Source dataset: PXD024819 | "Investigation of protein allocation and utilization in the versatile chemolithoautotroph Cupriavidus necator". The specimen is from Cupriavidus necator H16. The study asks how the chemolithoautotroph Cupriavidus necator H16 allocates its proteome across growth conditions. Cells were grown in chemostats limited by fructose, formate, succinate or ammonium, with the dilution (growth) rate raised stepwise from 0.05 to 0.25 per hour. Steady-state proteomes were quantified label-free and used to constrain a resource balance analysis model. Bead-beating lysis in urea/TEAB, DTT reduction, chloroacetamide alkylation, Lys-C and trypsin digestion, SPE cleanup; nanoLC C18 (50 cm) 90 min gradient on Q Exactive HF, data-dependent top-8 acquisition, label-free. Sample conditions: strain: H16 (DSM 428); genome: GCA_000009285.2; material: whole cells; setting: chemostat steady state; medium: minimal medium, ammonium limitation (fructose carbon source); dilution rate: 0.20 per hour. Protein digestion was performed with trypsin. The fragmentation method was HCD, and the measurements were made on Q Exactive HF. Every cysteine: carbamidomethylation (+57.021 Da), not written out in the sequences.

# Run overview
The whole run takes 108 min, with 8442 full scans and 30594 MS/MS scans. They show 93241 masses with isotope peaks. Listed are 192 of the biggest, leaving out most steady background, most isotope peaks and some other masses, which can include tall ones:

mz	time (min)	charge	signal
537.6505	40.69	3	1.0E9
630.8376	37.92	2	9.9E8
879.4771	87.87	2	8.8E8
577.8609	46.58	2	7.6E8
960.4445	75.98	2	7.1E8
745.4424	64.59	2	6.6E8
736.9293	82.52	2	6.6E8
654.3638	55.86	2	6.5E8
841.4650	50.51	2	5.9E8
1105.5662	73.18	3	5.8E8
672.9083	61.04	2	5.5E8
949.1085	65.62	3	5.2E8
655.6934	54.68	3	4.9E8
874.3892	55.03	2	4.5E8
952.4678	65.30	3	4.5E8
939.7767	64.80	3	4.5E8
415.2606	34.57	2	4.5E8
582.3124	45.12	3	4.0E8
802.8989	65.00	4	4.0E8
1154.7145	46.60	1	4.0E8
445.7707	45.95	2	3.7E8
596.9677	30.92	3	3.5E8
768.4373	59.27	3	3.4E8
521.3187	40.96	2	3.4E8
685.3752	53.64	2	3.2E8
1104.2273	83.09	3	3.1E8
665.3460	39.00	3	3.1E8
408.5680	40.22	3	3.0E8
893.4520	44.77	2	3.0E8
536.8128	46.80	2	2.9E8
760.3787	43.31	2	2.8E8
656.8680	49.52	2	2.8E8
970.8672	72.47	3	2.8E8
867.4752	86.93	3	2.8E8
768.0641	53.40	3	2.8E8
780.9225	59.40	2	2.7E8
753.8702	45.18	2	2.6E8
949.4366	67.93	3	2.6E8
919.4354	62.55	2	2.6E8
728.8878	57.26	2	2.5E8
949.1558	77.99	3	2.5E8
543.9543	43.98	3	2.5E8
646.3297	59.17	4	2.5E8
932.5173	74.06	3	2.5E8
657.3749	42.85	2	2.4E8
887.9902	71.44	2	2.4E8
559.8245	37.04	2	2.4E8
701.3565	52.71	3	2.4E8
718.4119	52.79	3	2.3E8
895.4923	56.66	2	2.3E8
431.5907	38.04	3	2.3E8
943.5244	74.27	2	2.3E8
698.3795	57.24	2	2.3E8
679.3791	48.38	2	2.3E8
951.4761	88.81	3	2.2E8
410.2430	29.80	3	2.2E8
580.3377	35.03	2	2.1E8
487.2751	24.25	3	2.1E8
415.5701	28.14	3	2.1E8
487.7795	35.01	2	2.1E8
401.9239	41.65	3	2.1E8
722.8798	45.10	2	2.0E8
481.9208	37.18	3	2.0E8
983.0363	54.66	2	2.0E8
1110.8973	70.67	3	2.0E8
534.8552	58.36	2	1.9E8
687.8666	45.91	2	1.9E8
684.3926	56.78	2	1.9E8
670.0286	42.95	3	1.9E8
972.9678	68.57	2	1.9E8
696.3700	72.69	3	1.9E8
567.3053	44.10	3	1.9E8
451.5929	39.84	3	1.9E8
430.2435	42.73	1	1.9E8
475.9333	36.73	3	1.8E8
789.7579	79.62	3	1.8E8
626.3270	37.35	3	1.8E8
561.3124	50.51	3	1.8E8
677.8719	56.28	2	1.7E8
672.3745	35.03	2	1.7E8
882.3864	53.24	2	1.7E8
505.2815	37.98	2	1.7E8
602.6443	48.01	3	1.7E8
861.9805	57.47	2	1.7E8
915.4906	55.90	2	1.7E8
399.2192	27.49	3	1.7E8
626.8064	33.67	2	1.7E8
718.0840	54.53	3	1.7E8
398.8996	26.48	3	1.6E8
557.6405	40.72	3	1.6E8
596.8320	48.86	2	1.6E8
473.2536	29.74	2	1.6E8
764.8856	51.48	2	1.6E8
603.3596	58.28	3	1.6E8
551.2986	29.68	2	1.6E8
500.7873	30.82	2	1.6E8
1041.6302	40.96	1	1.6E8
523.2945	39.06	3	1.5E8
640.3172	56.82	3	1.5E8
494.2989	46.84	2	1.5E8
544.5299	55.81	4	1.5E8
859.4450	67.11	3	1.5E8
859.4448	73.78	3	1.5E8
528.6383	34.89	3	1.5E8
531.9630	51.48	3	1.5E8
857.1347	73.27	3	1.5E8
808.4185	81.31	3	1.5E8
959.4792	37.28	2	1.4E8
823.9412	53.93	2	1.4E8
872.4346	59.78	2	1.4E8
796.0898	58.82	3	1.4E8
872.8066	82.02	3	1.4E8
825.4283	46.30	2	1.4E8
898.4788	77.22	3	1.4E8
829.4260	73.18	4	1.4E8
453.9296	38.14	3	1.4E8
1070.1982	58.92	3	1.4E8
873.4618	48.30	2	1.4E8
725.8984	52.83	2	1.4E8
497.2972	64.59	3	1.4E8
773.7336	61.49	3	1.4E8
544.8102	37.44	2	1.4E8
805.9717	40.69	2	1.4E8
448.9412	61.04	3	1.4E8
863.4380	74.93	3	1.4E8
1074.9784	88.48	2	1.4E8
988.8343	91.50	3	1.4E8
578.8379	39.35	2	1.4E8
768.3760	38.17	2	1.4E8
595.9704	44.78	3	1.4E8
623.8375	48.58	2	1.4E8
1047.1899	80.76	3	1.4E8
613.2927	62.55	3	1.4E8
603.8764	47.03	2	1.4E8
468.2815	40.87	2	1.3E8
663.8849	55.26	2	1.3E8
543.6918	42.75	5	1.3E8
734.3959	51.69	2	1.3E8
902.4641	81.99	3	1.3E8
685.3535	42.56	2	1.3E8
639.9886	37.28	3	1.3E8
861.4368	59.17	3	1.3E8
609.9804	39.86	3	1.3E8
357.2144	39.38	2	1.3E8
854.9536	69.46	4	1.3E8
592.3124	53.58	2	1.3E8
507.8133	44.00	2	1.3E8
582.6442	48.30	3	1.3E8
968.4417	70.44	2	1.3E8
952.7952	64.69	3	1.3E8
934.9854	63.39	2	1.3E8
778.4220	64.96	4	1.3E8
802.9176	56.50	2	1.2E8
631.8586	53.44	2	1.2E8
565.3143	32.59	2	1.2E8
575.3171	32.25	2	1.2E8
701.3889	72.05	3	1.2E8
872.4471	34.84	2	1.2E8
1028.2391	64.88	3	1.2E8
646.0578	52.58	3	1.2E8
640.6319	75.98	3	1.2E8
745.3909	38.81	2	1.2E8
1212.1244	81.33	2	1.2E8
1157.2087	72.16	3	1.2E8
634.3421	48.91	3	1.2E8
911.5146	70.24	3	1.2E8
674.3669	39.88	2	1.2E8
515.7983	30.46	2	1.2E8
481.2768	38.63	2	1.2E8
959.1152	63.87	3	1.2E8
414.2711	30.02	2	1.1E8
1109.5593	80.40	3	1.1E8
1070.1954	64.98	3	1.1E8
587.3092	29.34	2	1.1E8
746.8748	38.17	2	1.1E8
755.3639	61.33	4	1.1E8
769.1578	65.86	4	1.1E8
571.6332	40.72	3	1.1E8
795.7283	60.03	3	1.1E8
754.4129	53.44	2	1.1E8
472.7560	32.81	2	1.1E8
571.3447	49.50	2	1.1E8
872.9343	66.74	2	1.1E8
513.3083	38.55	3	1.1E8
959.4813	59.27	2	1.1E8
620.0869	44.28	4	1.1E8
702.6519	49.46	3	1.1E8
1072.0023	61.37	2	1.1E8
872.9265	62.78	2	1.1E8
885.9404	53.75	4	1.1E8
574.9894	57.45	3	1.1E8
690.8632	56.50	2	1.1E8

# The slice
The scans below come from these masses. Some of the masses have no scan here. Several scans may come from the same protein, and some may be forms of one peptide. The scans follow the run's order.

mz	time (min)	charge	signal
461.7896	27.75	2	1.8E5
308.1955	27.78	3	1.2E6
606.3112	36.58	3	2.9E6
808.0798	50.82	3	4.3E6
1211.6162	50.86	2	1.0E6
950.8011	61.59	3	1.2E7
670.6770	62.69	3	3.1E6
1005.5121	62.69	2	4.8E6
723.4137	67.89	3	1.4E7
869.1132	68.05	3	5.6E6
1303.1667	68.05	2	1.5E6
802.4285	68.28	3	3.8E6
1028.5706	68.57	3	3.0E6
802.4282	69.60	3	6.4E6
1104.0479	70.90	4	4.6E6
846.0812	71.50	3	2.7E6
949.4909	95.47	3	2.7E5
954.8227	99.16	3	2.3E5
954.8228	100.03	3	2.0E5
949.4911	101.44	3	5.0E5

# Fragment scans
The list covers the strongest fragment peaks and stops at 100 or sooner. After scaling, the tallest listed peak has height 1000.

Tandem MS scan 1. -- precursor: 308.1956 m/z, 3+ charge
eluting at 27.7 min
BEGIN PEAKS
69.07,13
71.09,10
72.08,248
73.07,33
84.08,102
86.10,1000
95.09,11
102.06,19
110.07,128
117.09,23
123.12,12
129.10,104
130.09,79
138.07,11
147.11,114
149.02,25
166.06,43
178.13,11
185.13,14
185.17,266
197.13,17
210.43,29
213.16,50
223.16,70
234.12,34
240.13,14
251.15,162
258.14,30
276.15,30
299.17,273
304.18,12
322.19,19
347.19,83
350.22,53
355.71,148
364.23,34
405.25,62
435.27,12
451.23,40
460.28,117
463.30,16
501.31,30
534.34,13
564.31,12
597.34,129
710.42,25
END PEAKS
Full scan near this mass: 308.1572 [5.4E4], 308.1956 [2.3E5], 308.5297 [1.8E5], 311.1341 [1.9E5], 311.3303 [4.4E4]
Peptide call: LVLHIAEK (99%)
Protein: Dienelactone hydrolase family protein (H16_A3488, Q0K615)
Fragment ions: 72.08: immonium V, 84.08: immonium K-17, 86.10: immonium L/I, 102.06: immonium E, 110.07: immonium H, 129.10: y1-18, 130.09: y1-17, 147.11: y1, 185.13: IA internal, 185.17: a2, 213.16: b2, 223.16: LH-28 internal, 251.15: LH internal, 258.14: y2-18, 276.15: y2, 299.17: y5(2+), 322.19: HIA internal, 347.19: y3, 350.22: VLH internal, 355.71: y6(2+), 364.23: LHI internal, 405.25: y7(2+), 435.27: LHIA internal, 451.23: HIAE internal, 460.28: y4, 463.30: b4, 597.34: y5, 710.42: y6

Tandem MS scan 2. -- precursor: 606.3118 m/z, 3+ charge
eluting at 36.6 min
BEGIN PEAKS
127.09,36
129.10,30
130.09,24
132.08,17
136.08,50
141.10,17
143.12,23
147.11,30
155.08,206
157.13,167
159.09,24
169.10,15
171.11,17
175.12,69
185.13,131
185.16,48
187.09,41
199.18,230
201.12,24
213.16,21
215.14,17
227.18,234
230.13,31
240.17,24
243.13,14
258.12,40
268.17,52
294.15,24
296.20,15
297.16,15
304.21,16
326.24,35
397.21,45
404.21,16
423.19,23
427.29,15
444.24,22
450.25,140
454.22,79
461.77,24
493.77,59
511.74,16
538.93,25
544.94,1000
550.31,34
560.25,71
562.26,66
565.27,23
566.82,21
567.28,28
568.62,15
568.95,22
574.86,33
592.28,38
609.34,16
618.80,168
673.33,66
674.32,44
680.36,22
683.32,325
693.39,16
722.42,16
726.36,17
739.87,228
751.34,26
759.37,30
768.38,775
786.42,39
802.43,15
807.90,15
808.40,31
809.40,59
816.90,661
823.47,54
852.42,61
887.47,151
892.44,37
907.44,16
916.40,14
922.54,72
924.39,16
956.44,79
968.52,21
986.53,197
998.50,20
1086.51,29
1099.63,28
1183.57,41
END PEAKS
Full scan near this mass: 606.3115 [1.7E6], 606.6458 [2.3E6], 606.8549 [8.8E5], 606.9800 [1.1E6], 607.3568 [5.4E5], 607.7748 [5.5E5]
Peptide call: IAPGIELTDRGEDFQR (99%)
Protein: Dienelactone hydrolase family protein (H16_A3488, Q0K615)
Fragment ions: 127.09: PG-28 internal, 141.10: AP-28 internal, 143.12: GI-28 internal, 155.08: PG internal, 157.13: a2, 169.10: AP internal, 171.11: GI internal, 175.12: y1, 185.13: b2, 215.14: LT internal, 243.13: IE internal, 268.17: PGI internal, 397.21: PGIE internal, 450.25: y3, 454.22: y7(2+), 511.74: y8(2+), 544.94: y14(3+), 562.26: y9(2+), 565.27: y4, 568.62: y15(3+), 568.95: y15(3+) 13C, 618.80: y10(2+), 674.32: y11-18(2+), 683.32: y11(2+), 739.87: y12(2+), 751.34: y6, 759.37: y13-18(2+), 768.38: y13(2+), 807.90: y14-18(2+), 808.40: y14-17(2+), 816.90: y14(2+), 852.42: y15(2+), 907.44: y7
Probable co-eluting peptide: ILVTLLHEM[Oxidation]K (2+), giving 147.11: y1, 227.18: b2, 294.15: y2, 326.24: b3, 423.19: y3, 427.29: b4, 560.25: y4, 673.33: y5, 786.42: y6, 887.47: y7, 986.53: y8

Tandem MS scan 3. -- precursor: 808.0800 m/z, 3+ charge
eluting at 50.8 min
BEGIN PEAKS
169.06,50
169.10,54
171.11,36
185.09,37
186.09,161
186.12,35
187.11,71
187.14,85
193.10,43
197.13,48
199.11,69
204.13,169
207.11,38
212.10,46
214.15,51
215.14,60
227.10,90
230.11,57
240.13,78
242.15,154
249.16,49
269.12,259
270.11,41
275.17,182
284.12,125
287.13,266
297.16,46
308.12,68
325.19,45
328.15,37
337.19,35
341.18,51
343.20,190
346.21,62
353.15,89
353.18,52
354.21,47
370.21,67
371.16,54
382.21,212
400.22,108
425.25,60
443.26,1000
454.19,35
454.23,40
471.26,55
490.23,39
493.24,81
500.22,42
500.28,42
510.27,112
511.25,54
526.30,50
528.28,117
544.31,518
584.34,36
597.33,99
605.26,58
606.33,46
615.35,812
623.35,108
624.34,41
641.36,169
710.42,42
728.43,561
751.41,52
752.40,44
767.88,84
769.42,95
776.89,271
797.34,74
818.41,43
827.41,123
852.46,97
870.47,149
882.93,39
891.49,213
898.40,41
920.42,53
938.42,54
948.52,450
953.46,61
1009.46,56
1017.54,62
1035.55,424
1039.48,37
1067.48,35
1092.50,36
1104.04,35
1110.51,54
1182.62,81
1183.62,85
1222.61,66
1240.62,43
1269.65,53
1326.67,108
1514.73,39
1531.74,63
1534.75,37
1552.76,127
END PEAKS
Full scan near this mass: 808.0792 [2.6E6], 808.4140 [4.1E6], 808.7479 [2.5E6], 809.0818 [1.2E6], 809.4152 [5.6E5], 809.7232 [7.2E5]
Peptide call: GQTIQIQTPEGSFSGYLATPAAGK (99%)
Protein: Dienelactone hydrolase family protein (H16_A3488, Q0K615)
Fragment ions: 169.06: b2-17, 169.10: PA internal, 171.11: TP-28 internal, 186.09: b2, 186.12: y2-18, 187.11: y2-17, 187.14: TI-28 internal, 197.13: TI-18 internal, 199.11: TP internal, 204.13: y2, 212.10: QT-18 internal, 214.15: IQ-28 internal, 215.14: TI internal, 227.10: PE internal, 230.11: QT internal, 240.13: PAA internal, 242.15: IQ internal, 269.12: b3-18, 270.11: b3-17, 275.17: y3, 284.12: PEG internal, 287.13: b3, 297.16: PAAG internal, 308.12: SGY internal, 325.19: QTI-18 internal, 328.15: TPE internal, 341.18: ATPA internal, 343.20: QTI internal, 346.21: y4, 370.21: QIQ internal, 371.16: PEGS internal, 382.21: b4-18, 400.22: b4, 443.26: y5, 471.26: QTIQ internal, 500.28: a5, 510.27: b5-18, 511.25: b5-17, 526.30: y6-18, 528.28: b5, 544.31: y6, 597.33: y7-18, 605.26: PEGSFS internal, 615.35: y7, 623.35: b6-18, 624.34: b6-17, 641.36: b6, 710.42: y8-18, 728.43: y8, 751.41: b7-18, 767.88: y16-18(2+), 769.42: b7, 776.89: y16(2+), 818.41: y17-18(2+), 827.41: y17(2+), 852.46: b8-18, 870.47: b8, 882.93: y18-17(2+), 891.49: y9, 948.52: y10, 1017.54: y11-18, 1035.55: y11, 1182.62: y12, 1183.62: y12 13C, 1222.61: b12-18, 1240.62: b12, 1269.65: y13, 1326.67: y14, 1531.74: b15, 1534.75: y16-18, 1552.76: y16

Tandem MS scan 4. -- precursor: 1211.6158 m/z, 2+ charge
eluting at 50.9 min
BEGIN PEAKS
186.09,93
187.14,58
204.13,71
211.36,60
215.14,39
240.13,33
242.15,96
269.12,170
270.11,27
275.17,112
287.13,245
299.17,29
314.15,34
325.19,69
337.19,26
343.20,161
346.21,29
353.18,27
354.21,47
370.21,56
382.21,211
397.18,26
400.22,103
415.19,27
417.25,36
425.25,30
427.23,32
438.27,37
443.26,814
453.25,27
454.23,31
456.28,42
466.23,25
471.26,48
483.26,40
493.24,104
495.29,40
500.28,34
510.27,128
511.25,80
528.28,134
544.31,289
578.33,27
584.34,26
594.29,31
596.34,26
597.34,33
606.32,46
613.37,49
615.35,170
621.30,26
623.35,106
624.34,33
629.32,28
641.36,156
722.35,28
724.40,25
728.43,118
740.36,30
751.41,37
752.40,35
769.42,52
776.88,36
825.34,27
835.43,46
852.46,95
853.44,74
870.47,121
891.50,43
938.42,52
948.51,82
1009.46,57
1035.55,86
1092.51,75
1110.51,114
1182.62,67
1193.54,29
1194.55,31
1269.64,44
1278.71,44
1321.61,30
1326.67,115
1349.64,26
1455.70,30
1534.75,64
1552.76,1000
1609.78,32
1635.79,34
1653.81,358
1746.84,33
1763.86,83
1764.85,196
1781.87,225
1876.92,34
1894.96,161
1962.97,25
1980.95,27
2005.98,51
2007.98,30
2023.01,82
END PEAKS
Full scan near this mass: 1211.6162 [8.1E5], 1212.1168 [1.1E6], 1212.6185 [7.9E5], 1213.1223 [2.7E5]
Same neutral mass as scan 3, in a different charge state and at about the same time. The peaks in common include scan 3's y9, y10, y11, y12, y13, y14, y16 and y16(2+).
Peptide call: GQTIQIQTPEGSFSGYLATPAAGK (99%)
Protein: Dienelactone hydrolase family protein (H16_A3488, Q0K615)
Fragment ions: 186.09: b2, 187.14: TI-28 internal, 204.13: y2, 215.14: TI internal, 240.13: PAA internal, 242.15: IQ internal, 269.12: b3-18, 270.11: b3-17, 275.17: y3, 287.13: b3, 325.19: QTI-18 internal, 343.20: QTI internal, 346.21: y4, 370.21: QIQ internal, 382.21: b4-18, 400.22: b4, 443.26: y5, 456.28: TIQI internal, 471.26: QTIQ internal, 500.28: a5, 510.27: b5-18, 511.25: b5-17, 528.28: b5, 544.31: y6, 597.34: y7-18, 613.37: a6, 615.35: y7, 623.35: b6-18, 641.36: b6, 728.43: y8, 751.41: b7-18, 752.40: b7-17, 769.42: b7, 776.88: y16(2+), 852.46: b8-18, 853.44: b8-17, 870.47: b8, 891.50: y9, 948.51: y10, 1035.55: y11, 1182.62: y12, 1269.64: y13, 1326.67: y14, 1455.70: y15, 1534.75: y16-18, 1552.76: y16, 1635.79: y17-18, 1653.81: y17, 1763.86: y18-18, 1764.85: y18-17, 1781.87: y18, 1894.96: y19, 2005.98: y20-17, 2023.01: y20

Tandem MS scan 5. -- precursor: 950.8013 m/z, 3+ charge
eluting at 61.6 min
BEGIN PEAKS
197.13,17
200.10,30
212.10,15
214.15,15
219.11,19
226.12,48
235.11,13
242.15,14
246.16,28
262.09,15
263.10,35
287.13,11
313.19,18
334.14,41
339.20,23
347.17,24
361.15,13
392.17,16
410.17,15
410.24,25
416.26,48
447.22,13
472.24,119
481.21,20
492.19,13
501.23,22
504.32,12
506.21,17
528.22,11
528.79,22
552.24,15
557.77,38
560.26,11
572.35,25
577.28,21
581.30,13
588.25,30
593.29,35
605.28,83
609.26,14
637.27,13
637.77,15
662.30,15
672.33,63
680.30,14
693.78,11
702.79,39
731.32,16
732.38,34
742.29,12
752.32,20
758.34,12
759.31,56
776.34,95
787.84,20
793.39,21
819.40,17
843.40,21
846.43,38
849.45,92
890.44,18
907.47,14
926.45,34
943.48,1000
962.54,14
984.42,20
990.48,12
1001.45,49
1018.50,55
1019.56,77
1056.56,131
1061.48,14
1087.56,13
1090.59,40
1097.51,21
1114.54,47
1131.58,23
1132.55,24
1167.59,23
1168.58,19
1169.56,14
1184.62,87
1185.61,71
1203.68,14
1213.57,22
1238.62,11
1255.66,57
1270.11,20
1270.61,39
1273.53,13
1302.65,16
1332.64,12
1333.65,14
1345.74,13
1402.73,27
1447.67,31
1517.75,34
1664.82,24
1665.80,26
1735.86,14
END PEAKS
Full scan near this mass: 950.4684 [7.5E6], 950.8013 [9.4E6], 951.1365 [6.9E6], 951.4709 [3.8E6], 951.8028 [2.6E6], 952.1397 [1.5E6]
Peptide call: no reliable match

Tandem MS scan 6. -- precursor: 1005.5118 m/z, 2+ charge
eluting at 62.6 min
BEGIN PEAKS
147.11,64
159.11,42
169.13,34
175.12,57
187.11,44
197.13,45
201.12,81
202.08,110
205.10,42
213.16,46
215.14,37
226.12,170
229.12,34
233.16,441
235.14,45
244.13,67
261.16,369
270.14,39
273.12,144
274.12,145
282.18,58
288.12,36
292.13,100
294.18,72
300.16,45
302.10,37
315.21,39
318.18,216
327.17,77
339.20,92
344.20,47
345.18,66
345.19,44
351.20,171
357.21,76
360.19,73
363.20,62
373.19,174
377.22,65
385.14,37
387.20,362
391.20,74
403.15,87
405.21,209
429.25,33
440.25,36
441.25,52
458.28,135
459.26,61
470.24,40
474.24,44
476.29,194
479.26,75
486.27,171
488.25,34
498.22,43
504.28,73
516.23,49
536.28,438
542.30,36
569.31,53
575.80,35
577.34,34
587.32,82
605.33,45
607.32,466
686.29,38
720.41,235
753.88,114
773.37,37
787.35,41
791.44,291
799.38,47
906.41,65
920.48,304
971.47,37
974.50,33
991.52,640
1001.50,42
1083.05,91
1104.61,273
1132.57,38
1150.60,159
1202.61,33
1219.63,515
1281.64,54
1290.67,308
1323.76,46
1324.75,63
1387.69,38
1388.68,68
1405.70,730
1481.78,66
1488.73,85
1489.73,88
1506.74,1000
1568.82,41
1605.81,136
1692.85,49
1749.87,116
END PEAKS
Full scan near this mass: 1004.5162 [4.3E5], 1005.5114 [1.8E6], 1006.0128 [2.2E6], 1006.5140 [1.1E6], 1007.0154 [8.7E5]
Peptide call: LFGSVTN[Deamidated]ADIAEALAGQGFK (99%)
Protein: Large ribosomal subunit protein bL9 (rplI, Q0K9E8)
Fragment ions: 147.11: y1, 159.11: SV-28 internal, 187.11: SV internal, 201.12: VT internal, 205.10: FG internal, 226.12: GSV-18 internal, 229.12: DI internal, 233.16: a2, 244.13: GSV internal, 261.16: b2, 274.12: FGS-18 internal, 288.12: TN[Deamidated]A internal, 292.13: FGS internal, 294.18: y2, 300.16: ADI internal, 302.10: N[Deamidated]AD internal, 318.18: b3, 345.18: GSVT internal, 351.20: y3, 377.22: a4, 387.20: b4-18, 391.20: FGSV internal, 403.15: TN[Deamidated]AD internal, 405.21: b4, 476.29: a5, 479.26: y4, 486.27: b5-18, 504.28: b5, 536.28: y5, 577.34: a6, 587.32: b6-18, 605.33: b6, 607.32: y6, 720.41: y7, 753.88: y15(2+), 791.44: y8, 906.41: b9, 920.48: y9, 974.50: y10-17, 991.52: y10, 1001.50: b10-18, 1104.61: y11, 1202.61: y12-17, 1219.63: y12, 1290.67: y13, 1387.69: y14-18, 1388.68: y14-17, 1405.70: y14, 1488.73: y15-18, 1489.73: y15-18 13C, 1506.74: y15, 1605.81: y16, 1692.85: y17, 1749.87: y18

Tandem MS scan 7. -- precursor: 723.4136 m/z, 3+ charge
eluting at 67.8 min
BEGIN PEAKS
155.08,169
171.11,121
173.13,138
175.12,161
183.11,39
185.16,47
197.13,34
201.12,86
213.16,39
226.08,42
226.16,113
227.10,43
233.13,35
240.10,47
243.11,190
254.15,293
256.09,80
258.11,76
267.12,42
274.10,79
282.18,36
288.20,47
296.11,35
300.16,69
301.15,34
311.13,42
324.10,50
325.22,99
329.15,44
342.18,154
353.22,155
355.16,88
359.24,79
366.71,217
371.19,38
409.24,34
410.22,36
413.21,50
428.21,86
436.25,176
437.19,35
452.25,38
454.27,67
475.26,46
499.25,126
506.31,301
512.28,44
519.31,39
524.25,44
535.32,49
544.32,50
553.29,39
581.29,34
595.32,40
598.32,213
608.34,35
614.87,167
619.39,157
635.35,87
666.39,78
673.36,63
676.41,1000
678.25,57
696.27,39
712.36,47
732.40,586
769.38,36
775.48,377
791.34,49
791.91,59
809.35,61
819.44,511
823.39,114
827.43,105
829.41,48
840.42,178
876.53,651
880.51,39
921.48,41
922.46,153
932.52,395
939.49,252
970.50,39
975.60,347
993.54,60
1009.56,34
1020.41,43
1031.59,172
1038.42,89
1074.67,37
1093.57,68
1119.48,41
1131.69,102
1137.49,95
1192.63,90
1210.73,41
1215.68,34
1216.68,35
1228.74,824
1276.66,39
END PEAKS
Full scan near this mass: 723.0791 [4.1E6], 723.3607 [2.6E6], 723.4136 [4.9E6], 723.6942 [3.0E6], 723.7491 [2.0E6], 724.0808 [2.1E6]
Peptide call: no reliable match

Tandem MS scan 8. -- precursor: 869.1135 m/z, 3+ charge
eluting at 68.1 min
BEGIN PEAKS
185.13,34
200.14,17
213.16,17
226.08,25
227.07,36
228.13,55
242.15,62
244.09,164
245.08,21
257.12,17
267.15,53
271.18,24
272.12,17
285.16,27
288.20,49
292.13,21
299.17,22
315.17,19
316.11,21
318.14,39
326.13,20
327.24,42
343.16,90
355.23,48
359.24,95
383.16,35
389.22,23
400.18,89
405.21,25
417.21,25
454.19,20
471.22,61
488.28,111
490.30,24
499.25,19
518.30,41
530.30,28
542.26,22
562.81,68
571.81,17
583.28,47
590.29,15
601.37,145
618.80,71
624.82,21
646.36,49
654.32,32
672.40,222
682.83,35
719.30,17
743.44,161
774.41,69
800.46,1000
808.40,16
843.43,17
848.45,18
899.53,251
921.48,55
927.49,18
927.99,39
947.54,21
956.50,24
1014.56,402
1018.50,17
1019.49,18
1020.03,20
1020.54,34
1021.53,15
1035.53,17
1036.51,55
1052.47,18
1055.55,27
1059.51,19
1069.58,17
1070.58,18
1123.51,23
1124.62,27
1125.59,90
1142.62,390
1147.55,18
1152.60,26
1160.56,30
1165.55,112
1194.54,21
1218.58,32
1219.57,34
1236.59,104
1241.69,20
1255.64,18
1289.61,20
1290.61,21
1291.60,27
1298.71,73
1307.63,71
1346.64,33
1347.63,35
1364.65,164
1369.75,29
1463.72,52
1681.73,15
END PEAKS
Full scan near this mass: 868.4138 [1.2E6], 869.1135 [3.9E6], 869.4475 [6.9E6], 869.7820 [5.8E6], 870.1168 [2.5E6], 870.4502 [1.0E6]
Peptide call: ALGLYQQFDEAAGVQDVGAALEALR (99%)
Protein: Dienelactone hydrolase family protein (H16_A3488, Q0K615)
Fragment ions: 185.13: b2, 200.14: VQ-28 internal, 227.07: DE-18 internal, 228.13: VQ internal, 242.15: b3, 244.09: QD internal, 245.08: DE internal, 257.12: QQ internal, 271.18: y2-17, 272.12: EAA internal, 285.16: GVQ internal, 288.20: y2, 292.13: YQ internal, 299.17: AAGV internal, 316.11: DEA internal, 327.24: a4, 343.16: VQD internal, 355.23: b4, 359.24: y3, 400.18: GVQD internal, 405.21: LYQ internal, 488.28: y4, 490.30: a5, 518.30: b5, 562.81: y11-18(2+), 571.81: y11(2+), 601.37: y5, 646.36: b6, 672.40: y6, 743.44: y7, 774.41: b7, 800.46: y8, 899.53: y9, 921.48: b8, 1014.56: y10, 1018.50: b9-18, 1019.49: b9-18 13C, 1036.51: b9, 1125.59: y11-17, 1142.62: y11, 1147.55: b10-18, 1165.55: b10, 1218.58: b11-18, 1219.57: b11-17, 1236.59: b11, 1241.69: y12, 1289.61: b12-18, 1290.61: b12-17, 1298.71: y13, 1307.63: b12, 1346.64: b13-18, 1347.63: b13-17, 1364.65: b13, 1369.75: y14, 1463.72: b14

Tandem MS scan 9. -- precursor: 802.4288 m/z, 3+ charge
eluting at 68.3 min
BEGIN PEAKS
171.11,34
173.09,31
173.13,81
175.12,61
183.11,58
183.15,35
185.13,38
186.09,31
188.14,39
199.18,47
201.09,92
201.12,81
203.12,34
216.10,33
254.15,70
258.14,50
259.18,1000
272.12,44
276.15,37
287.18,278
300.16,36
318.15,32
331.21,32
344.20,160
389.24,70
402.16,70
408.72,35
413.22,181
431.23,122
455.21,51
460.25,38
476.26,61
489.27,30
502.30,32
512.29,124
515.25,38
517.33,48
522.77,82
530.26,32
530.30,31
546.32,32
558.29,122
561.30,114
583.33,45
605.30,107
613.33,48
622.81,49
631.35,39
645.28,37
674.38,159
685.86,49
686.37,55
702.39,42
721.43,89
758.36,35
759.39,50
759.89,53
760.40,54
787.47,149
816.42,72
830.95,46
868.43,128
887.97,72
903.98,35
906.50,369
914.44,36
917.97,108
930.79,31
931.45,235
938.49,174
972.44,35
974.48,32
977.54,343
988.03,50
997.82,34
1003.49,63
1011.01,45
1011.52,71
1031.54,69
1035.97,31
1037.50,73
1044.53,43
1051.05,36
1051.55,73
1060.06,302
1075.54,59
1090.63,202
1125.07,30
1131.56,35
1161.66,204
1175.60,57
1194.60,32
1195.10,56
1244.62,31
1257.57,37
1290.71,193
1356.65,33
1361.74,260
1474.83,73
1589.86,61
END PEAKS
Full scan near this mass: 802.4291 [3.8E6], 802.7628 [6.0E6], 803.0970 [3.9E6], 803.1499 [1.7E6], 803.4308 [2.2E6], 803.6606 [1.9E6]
Peptide call: [Delta:H(2)C(2)]-LFGSVTNADIAEALAGQGFKLEK (80%)
Protein: Large ribosomal subunit protein bL9 (rplI, Q0K9E8), if the peptide is right
Fragment ions: 173.09: AE-28 internal, 173.13: VT-28 internal, 183.11: VT-18 internal, 185.13: IA internal, 186.09: NA internal, 201.09: AE internal, 201.12: VT internal, 216.10: TN internal, 258.14: y2-18, 259.18: a2, 272.12: AEA internal, 276.15: y2, 287.18: b2, 300.16: ADI internal, 344.20: b3, 389.24: y3, 402.16: TNAD internal, 413.22: b4-18, 431.23: b4, 489.27: y9(2+), 502.30: a5, 512.29: b5-18, 517.33: y4, 530.30: b5, 613.33: b6-18, 631.35: b6, 721.43: y6, 816.42: b8, 830.95: y16(2+), 887.97: y17(2+), 906.50: y8, 931.45: b9, 938.49: y18(2+), 977.54: y9, 988.03: y19(2+), 1031.54: y20(2+), 1044.53: b10, 1051.05: y21-18(2+), 1051.55: y21-17(2+), 1060.06: y21(2+), 1090.63: y10, 1125.07: y22-17(2+), 1161.66: y11, 1244.62: b12, 1290.71: y12, 1361.74: y13, 1474.83: y14, 1589.86: y15

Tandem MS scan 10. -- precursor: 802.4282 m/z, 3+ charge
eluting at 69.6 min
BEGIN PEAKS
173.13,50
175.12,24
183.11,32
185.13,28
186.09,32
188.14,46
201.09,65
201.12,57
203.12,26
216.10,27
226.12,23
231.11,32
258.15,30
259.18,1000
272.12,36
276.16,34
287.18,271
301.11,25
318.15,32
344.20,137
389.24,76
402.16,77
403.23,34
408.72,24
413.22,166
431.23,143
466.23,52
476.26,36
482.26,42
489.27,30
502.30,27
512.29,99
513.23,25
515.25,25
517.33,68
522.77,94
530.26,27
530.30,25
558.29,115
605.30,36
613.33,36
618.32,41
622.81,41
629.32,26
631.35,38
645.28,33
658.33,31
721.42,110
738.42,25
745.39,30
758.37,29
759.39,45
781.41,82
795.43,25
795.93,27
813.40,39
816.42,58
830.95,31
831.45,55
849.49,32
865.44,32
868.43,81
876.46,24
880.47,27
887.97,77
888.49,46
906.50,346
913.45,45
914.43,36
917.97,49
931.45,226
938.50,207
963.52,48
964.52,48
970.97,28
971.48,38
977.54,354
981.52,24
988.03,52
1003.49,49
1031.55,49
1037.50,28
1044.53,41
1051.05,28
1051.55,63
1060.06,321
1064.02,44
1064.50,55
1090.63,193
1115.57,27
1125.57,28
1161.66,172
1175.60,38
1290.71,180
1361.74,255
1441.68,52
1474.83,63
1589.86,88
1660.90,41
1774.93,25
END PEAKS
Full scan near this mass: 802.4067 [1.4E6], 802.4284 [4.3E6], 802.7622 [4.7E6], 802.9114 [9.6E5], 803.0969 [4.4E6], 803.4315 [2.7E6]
Peptide call: [Delta:H(2)C(2)]-LFGSVTNADIAEALAGQGFKLEK (55%)
Protein: Large ribosomal subunit protein bL9 (rplI, Q0K9E8), if the peptide is right
Fragment ions: 173.13: VT-28 internal, 183.11: VT-18 internal, 185.13: IA internal, 186.09: NA internal, 201.09: AE internal, 201.12: VT internal, 216.10: TN internal, 258.15: y2-18, 259.18: a2, 272.12: AEA internal, 276.16: y2, 287.18: b2, 301.11: NAD internal, 344.20: b3, 389.24: y3, 402.16: TNAD internal, 403.23: a4, 413.22: b4-18, 431.23: b4, 489.27: y9(2+), 502.30: a5, 512.29: b5-18, 517.33: y4, 530.30: b5, 613.33: b6-18, 721.42: y6, 745.39: b7, 795.43: y15(2+), 795.93: y15(2+) 13C, 816.42: b8, 830.95: y16(2+), 831.45: y16(2+) 13C, 849.49: y7, 887.97: y17(2+), 888.49: y8-18, 906.50: y8, 914.43: b9-17, 931.45: b9, 938.50: y18(2+), 977.54: y9, 988.03: y19(2+), 1031.55: y20(2+), 1044.53: b10, 1051.05: y21-18(2+), 1051.55: y21-17(2+), 1060.06: y21(2+), 1090.63: y10, 1115.57: b11, 1161.66: y11, 1290.71: y12, 1361.74: y13, 1474.83: y14, 1589.86: y15, 1660.90: y16, 1774.93: y17

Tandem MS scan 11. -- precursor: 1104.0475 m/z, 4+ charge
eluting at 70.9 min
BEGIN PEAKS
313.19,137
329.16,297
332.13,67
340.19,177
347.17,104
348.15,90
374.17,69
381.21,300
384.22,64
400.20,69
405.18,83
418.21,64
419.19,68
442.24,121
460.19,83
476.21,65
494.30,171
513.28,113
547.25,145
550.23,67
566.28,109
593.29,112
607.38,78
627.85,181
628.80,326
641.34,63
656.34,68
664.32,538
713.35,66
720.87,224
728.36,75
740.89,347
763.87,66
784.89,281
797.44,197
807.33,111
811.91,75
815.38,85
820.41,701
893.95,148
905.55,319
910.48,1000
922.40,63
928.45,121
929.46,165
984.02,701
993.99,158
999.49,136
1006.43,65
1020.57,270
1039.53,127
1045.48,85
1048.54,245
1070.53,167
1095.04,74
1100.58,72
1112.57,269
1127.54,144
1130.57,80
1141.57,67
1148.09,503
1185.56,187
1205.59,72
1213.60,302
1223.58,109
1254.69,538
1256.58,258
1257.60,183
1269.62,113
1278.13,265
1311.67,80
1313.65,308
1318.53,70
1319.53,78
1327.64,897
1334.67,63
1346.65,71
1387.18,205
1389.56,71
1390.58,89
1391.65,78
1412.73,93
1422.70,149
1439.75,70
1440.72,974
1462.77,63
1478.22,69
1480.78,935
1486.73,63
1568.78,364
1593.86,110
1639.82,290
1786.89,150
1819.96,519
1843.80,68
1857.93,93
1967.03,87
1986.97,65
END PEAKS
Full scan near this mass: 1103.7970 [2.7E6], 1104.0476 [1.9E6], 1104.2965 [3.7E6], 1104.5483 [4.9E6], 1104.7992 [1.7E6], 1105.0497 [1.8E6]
Peptide call: AWALAQSGREDAAIQAFAEM[Oxidation]AQDFPELPEPHNNLALLYAK (99%)
Protein: Tetratricopeptide repeat protein (BJN34_06400, A0A1U9UL86)
Fragment ions: 313.19: LAQ internal, 329.16: b3, 340.19: PEL internal, 347.17: QAF internal, 348.15: FAE internal, 374.17: FPE internal, 381.21: y3, 384.22: ALAQ internal, 418.21: QAFA internal, 419.19: AFAE internal, 442.24: b4, 494.30: y4, 513.28: b5, 566.28: PELPE internal, 593.29: b11(2+), 607.38: y5, 628.80: b12(2+), 641.34: b6, 664.32: b13(2+), 720.87: b14(2+), 784.89: b15(2+), 811.91: b16-17(2+), 820.41: b16(2+), 893.95: b17(2+), 905.55: y8, 929.46: b18(2+), 993.99: b19(2+), 1185.56: b11, 1205.59: y21-17(2+), 1327.64: b13, 1412.73: a14, 1422.70: b14-18, 1440.72: b14, 1462.77: y13-17, 1478.22: y26-18(2+), 1568.78: b15, 1639.82: b16, 1786.89: b17, 1857.93: b18, 1986.97: b19

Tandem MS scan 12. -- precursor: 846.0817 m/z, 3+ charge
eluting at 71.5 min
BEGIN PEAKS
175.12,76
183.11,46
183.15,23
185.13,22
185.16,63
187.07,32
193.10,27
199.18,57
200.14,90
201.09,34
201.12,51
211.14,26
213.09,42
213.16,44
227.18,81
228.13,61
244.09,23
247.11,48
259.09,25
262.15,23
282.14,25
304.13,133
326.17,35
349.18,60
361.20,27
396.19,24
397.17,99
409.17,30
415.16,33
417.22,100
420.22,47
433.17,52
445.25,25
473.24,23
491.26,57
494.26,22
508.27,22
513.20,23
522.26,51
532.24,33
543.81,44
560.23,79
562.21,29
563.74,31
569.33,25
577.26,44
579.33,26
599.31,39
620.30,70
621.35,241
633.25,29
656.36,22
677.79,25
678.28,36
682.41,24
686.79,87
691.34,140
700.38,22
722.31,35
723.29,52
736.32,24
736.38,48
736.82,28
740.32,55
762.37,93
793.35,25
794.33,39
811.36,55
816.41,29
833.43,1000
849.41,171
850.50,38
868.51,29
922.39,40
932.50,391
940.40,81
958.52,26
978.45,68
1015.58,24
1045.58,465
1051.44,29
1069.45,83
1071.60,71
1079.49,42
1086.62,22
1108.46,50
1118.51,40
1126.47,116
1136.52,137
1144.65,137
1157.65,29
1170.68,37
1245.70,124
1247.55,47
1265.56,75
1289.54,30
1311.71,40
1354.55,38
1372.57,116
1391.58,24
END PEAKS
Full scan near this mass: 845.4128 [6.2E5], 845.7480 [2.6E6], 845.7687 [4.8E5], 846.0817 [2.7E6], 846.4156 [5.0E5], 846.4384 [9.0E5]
Peptide call: QVADYYAEEGYTVLVPDLFWR isolated at M+2 (99%)
Protein: Dienelactone hydrolase family protein (H16_A3488, Q0K615)
Fragment ions: 175.12: y1, 183.11: TV-18 internal, 185.16: VL-28 internal, 187.07: AD internal, 200.14: a2, 201.09: AE internal, 201.12: TV internal, 213.09: PD internal, 213.16: VL internal, 228.13: b2, 259.09: EE internal, 282.14: b3-17, 326.17: PDL internal, 361.20: y2, 396.19: b4-18, 397.17: b4-17, 417.22: y6(2+), 473.24: PDLF internal, 508.27: y3, 513.20: ADYY internal, 560.23: b5-17, 577.26: b5, 621.35: y4, 722.31: b6-18, 723.29: b6-17, 736.38: y5, 740.32: b6, 793.35: b7-18, 794.33: b7-17, 811.36: b7, 816.41: y6-17, 833.43: y6, 922.39: b8-18, 932.50: y7, 940.40: b8, 1045.58: y8, 1051.44: b9-18, 1069.45: b9, 1108.46: b10-18, 1126.47: b10, 1144.65: y9, 1245.70: y10, 1289.54: b11, 1372.57: b12-18

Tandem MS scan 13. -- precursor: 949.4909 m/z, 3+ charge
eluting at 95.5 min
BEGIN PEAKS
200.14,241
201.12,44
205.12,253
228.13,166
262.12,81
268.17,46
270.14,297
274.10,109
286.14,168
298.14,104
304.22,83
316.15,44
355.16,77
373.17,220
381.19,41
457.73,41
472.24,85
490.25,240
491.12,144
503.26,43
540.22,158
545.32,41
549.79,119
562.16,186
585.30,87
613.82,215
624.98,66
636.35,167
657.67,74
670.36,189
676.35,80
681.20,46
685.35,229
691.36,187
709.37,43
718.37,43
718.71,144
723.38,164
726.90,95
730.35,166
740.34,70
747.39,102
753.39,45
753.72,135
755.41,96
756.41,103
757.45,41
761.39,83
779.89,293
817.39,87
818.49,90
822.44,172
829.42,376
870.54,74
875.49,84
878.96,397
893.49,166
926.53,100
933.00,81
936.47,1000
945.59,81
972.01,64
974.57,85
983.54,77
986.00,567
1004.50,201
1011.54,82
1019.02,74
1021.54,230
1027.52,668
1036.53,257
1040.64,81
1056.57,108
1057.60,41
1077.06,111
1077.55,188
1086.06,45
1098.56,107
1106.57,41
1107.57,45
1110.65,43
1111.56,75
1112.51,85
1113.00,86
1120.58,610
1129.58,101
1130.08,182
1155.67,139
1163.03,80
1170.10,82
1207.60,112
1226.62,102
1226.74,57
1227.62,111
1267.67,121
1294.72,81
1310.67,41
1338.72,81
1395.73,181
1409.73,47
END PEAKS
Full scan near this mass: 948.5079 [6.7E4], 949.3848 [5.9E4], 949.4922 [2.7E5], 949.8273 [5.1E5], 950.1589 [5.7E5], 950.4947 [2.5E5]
Peptide call: MVGDHPVSVALHTDVVVDVTVSVVGESV (90%)
Protein: Large ribosomal subunit protein bL9 (rplI, Q0K9E8)
Fragment ions: 201.12: VT internal, 205.12: y2, 274.10: GES internal, 286.14: VGE internal, 316.15: y3-18, 373.17: y4-18, 472.24: y5-18, 490.25: y5, 540.22: b5, 676.35: y7, 730.35: b14(2+), 779.89: b15(2+), 829.42: b16(2+), 878.96: b17(2+), 936.47: b18(2+), 986.00: b19(2+), 1027.52: b20-18(2+), 1036.53: b20(2+), 1077.06: b21-18(2+), 1077.55: b21-18(2+) 13C, 1086.06: b21(2+), 1106.57: b11, 1120.58: b22-18(2+), 1129.58: b22(2+), 1130.08: b22(2+) 13C, 1170.10: b23-18(2+)

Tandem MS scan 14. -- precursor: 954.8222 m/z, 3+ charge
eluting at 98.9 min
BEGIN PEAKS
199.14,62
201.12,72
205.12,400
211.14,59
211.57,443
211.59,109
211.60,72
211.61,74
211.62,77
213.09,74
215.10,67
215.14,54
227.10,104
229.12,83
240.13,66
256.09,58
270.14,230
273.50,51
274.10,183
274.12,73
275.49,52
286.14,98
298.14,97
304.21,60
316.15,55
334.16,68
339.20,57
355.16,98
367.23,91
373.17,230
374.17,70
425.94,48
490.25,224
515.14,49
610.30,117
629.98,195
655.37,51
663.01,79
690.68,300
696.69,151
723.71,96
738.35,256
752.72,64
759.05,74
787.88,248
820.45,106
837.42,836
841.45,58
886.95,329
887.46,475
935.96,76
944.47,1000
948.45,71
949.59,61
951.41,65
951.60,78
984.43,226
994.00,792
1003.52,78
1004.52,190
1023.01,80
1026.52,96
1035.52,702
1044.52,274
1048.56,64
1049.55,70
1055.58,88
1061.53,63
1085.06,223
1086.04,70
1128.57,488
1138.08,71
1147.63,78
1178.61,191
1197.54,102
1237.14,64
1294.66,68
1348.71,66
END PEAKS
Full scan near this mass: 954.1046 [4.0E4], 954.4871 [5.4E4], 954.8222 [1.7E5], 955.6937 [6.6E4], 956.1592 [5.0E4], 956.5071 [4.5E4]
Compared with scan 13, this peptide measures about 15.99 Da heavier. Shared peaks include that scan's y2 and y5. Shifted by that mass, divided by the ion's charge: that scan's b14(2+) to 738.35, b15(2+) to 787.88, b16(2+) to 837.42, b17(2+) to 886.95, b18(2+) to 944.47.
Peptide call: M[Oxidation]VGDHPVSVALHTDVVVDVTVSVVGESV (90%)
Protein: Large ribosomal subunit protein bL9 (rplI, Q0K9E8)
Fragment ions: 199.14: VV internal, 201.12: VT internal, 205.12: y2, 215.10: DV internal, 240.13: b3-64, 256.09: GES-18 internal, 274.10: GES internal, 286.14: VGE internal, 316.15: y3-18, 334.16: y3, 355.16: b4-64, 373.17: y4-18, 490.25: y5, 738.35: b14(2+), 787.88: b15(2+), 837.42: b16(2+), 886.95: b17(2+), 887.46: b17(2+) 13C, 944.47: b18(2+), 994.00: b19(2+), 1035.52: b20-18(2+), 1044.52: b20(2+), 1085.06: b21-18(2+), 1128.57: b22-18(2+)

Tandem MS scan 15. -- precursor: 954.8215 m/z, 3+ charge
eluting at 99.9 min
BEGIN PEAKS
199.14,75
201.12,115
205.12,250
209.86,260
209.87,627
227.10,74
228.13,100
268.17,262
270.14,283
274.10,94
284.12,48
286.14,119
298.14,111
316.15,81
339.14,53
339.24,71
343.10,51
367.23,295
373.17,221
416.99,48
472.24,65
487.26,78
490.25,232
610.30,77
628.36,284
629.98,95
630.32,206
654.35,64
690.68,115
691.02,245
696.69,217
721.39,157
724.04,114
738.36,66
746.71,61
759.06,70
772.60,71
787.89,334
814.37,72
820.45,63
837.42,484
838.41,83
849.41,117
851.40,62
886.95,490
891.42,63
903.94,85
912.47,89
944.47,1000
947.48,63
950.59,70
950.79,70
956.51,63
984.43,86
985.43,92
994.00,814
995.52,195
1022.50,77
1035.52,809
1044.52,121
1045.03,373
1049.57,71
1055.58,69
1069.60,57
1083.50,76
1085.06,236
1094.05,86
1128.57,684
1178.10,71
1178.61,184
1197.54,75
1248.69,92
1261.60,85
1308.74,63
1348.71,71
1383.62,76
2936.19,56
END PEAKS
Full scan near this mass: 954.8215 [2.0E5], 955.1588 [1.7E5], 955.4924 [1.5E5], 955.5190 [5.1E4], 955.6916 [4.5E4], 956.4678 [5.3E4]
Same precursor as scan 14. Recurring here: that scan's b15(2+), b16(2+), b17(2+), b18(2+), b19(2+), b20(2+), y2 and y5.
Peptide call: M[Oxidation]VGDHPVSVALHTDVVVDVTVSVVGESV (90%)
Protein: Large ribosomal subunit protein bL9 (rplI, Q0K9E8)
Fragment ions: 199.14: VV internal, 201.12: VT internal, 205.12: y2, 274.10: GES internal, 286.14: VGE internal, 316.15: y3-18, 373.17: y4-18, 472.24: y5-18, 490.25: y5, 630.32: b12(2+), 738.36: b14(2+), 787.89: b15(2+), 837.42: b16(2+), 886.95: b17(2+), 944.47: b18(2+), 994.00: b19(2+), 1035.52: b20-18(2+), 1044.52: b20(2+), 1085.06: b21-18(2+), 1094.05: b21(2+), 1128.57: b22-18(2+), 1178.10: b23-18(2+), 1178.61: b23-18(2+) 13C

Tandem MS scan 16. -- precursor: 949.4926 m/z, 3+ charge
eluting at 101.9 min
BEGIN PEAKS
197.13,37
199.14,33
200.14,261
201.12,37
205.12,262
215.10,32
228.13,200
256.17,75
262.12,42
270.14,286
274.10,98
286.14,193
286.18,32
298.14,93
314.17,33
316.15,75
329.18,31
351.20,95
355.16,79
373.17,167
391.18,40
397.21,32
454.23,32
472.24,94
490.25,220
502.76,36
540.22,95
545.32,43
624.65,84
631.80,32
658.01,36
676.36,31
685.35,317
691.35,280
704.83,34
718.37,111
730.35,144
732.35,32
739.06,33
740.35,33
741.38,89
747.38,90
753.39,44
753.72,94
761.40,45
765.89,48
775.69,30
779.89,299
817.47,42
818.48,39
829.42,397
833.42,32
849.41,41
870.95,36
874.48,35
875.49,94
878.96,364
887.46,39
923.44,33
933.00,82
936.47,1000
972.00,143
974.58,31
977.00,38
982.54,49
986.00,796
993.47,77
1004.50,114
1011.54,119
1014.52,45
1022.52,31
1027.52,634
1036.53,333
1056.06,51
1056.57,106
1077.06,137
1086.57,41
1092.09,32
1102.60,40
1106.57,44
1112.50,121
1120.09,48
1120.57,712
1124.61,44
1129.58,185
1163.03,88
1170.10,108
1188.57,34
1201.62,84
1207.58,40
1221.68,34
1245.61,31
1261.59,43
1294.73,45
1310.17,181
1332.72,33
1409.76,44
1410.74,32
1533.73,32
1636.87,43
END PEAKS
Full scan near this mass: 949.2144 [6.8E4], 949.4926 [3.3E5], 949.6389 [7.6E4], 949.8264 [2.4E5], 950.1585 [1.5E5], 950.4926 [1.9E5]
Same precursor as scan 13, but 6 min later. Shared peaks include that scan's b17(2+), b18(2+), b19(2+), b20(2+), b22(2+), y2, y5 and y7.
Peptide call: MVGDHPVSVALHTDVVVDVTVSVVGESV (99%)
Protein: Large ribosomal subunit protein bL9 (rplI, Q0K9E8)
Fragment ions: 197.13: PV internal, 199.14: VV internal, 201.12: VT internal, 205.12: y2, 215.10: DV internal, 256.17: VVG internal, 274.10: GES internal, 286.14: VGE internal, 286.18: VSV internal, 314.17: DVV internal, 316.15: y3-18, 373.17: y4-18, 391.18: y4, 472.24: y5-18, 490.25: y5, 540.22: b5, 676.36: y7, 730.35: b14(2+), 779.89: b15(2+), 829.42: b16(2+), 870.95: y17(2+), 878.96: b17(2+), 936.47: b18(2+), 977.00: b19-18(2+), 986.00: b19(2+), 993.47: b10, 1027.52: b20-18(2+), 1036.53: b20(2+), 1056.06: y21(2+), 1056.57: y21(2+) 13C, 1077.06: b21-18(2+), 1106.57: b11, 1120.57: b22-18(2+), 1129.58: b22(2+), 1170.10: b23-18(2+)

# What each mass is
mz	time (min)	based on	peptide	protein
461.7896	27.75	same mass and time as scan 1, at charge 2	LVLHIAEK	Dienelactone hydrolase family protein (Q0K615)
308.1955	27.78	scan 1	LVLHIAEK	Dienelactone hydrolase family protein (Q0K615)
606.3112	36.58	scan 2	IAPGIELTDRGEDFQR	Dienelactone hydrolase family protein (Q0K615)
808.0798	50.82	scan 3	GQTIQIQTPEGSFSGYLATPAAGK	Dienelactone hydrolase family protein (Q0K615)
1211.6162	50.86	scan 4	GQTIQIQTPEGSFSGYLATPAAGK	Dienelactone hydrolase family protein (Q0K615)
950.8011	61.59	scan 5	not assigned	-
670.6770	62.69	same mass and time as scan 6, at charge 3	LFGSVTN[Deamidated]ADIAEALAGQGFK	rplI
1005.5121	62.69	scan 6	LFGSVTN[Deamidated]ADIAEALAGQGFK	rplI
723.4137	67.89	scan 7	not assigned	-
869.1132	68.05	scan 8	ALGLYQQFDEAAGVQDVGAALEALR	Dienelactone hydrolase family protein (Q0K615)
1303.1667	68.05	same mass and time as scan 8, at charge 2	ALGLYQQFDEAAGVQDVGAALEALR	Dienelactone hydrolase family protein (Q0K615)
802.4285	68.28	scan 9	[Delta:H(2)C(2)]-LFGSVTNADIAEALAGQGFKLEK (uncertain)	rplI, if the peptide is right
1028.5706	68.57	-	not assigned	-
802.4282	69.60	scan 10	[Delta:H(2)C(2)]-LFGSVTNADIAEALAGQGFKLEK (uncertain)	rplI, if the peptide is right
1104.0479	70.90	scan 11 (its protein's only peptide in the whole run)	AWALAQSGREDAAIQAFAEM[Oxidation]AQDFPELPEPHNNLALLYAK	Tetratricopeptide repeat protein (A0A1U9UL86) (rests on one peptide)
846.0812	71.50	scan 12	QVADYYAEEGYTVLVPDLFWR isolated at M+2	Dienelactone hydrolase family protein (Q0K615)
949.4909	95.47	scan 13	MVGDHPVSVALHTDVVVDVTVSVVGESV	rplI
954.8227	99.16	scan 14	M[Oxidation]VGDHPVSVALHTDVVVDVTVSVVGESV	rplI
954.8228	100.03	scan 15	M[Oxidation]VGDHPVSVALHTDVVVDVTVSVVGESV	rplI
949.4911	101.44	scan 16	MVGDHPVSVALHTDVVVDVTVSVVGESV	rplI

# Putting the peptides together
- Scans 1, 2, 3, 4, 8 and 12: 5 peptides of Dienelactone hydrolase family protein (H16_A3488, Q0K615). These scans cover residues 2-25, 44-105 and 161-168 of its 409 residues.
- Scans 6, 13, 14, 15 and 16: 2 peptides of Large ribosomal subunit protein bL9 (rplI, Q0K9E8). These scans cover residues 89-108 and 123-150 of its 150 residues. Scans 9 and 10 may belong here too.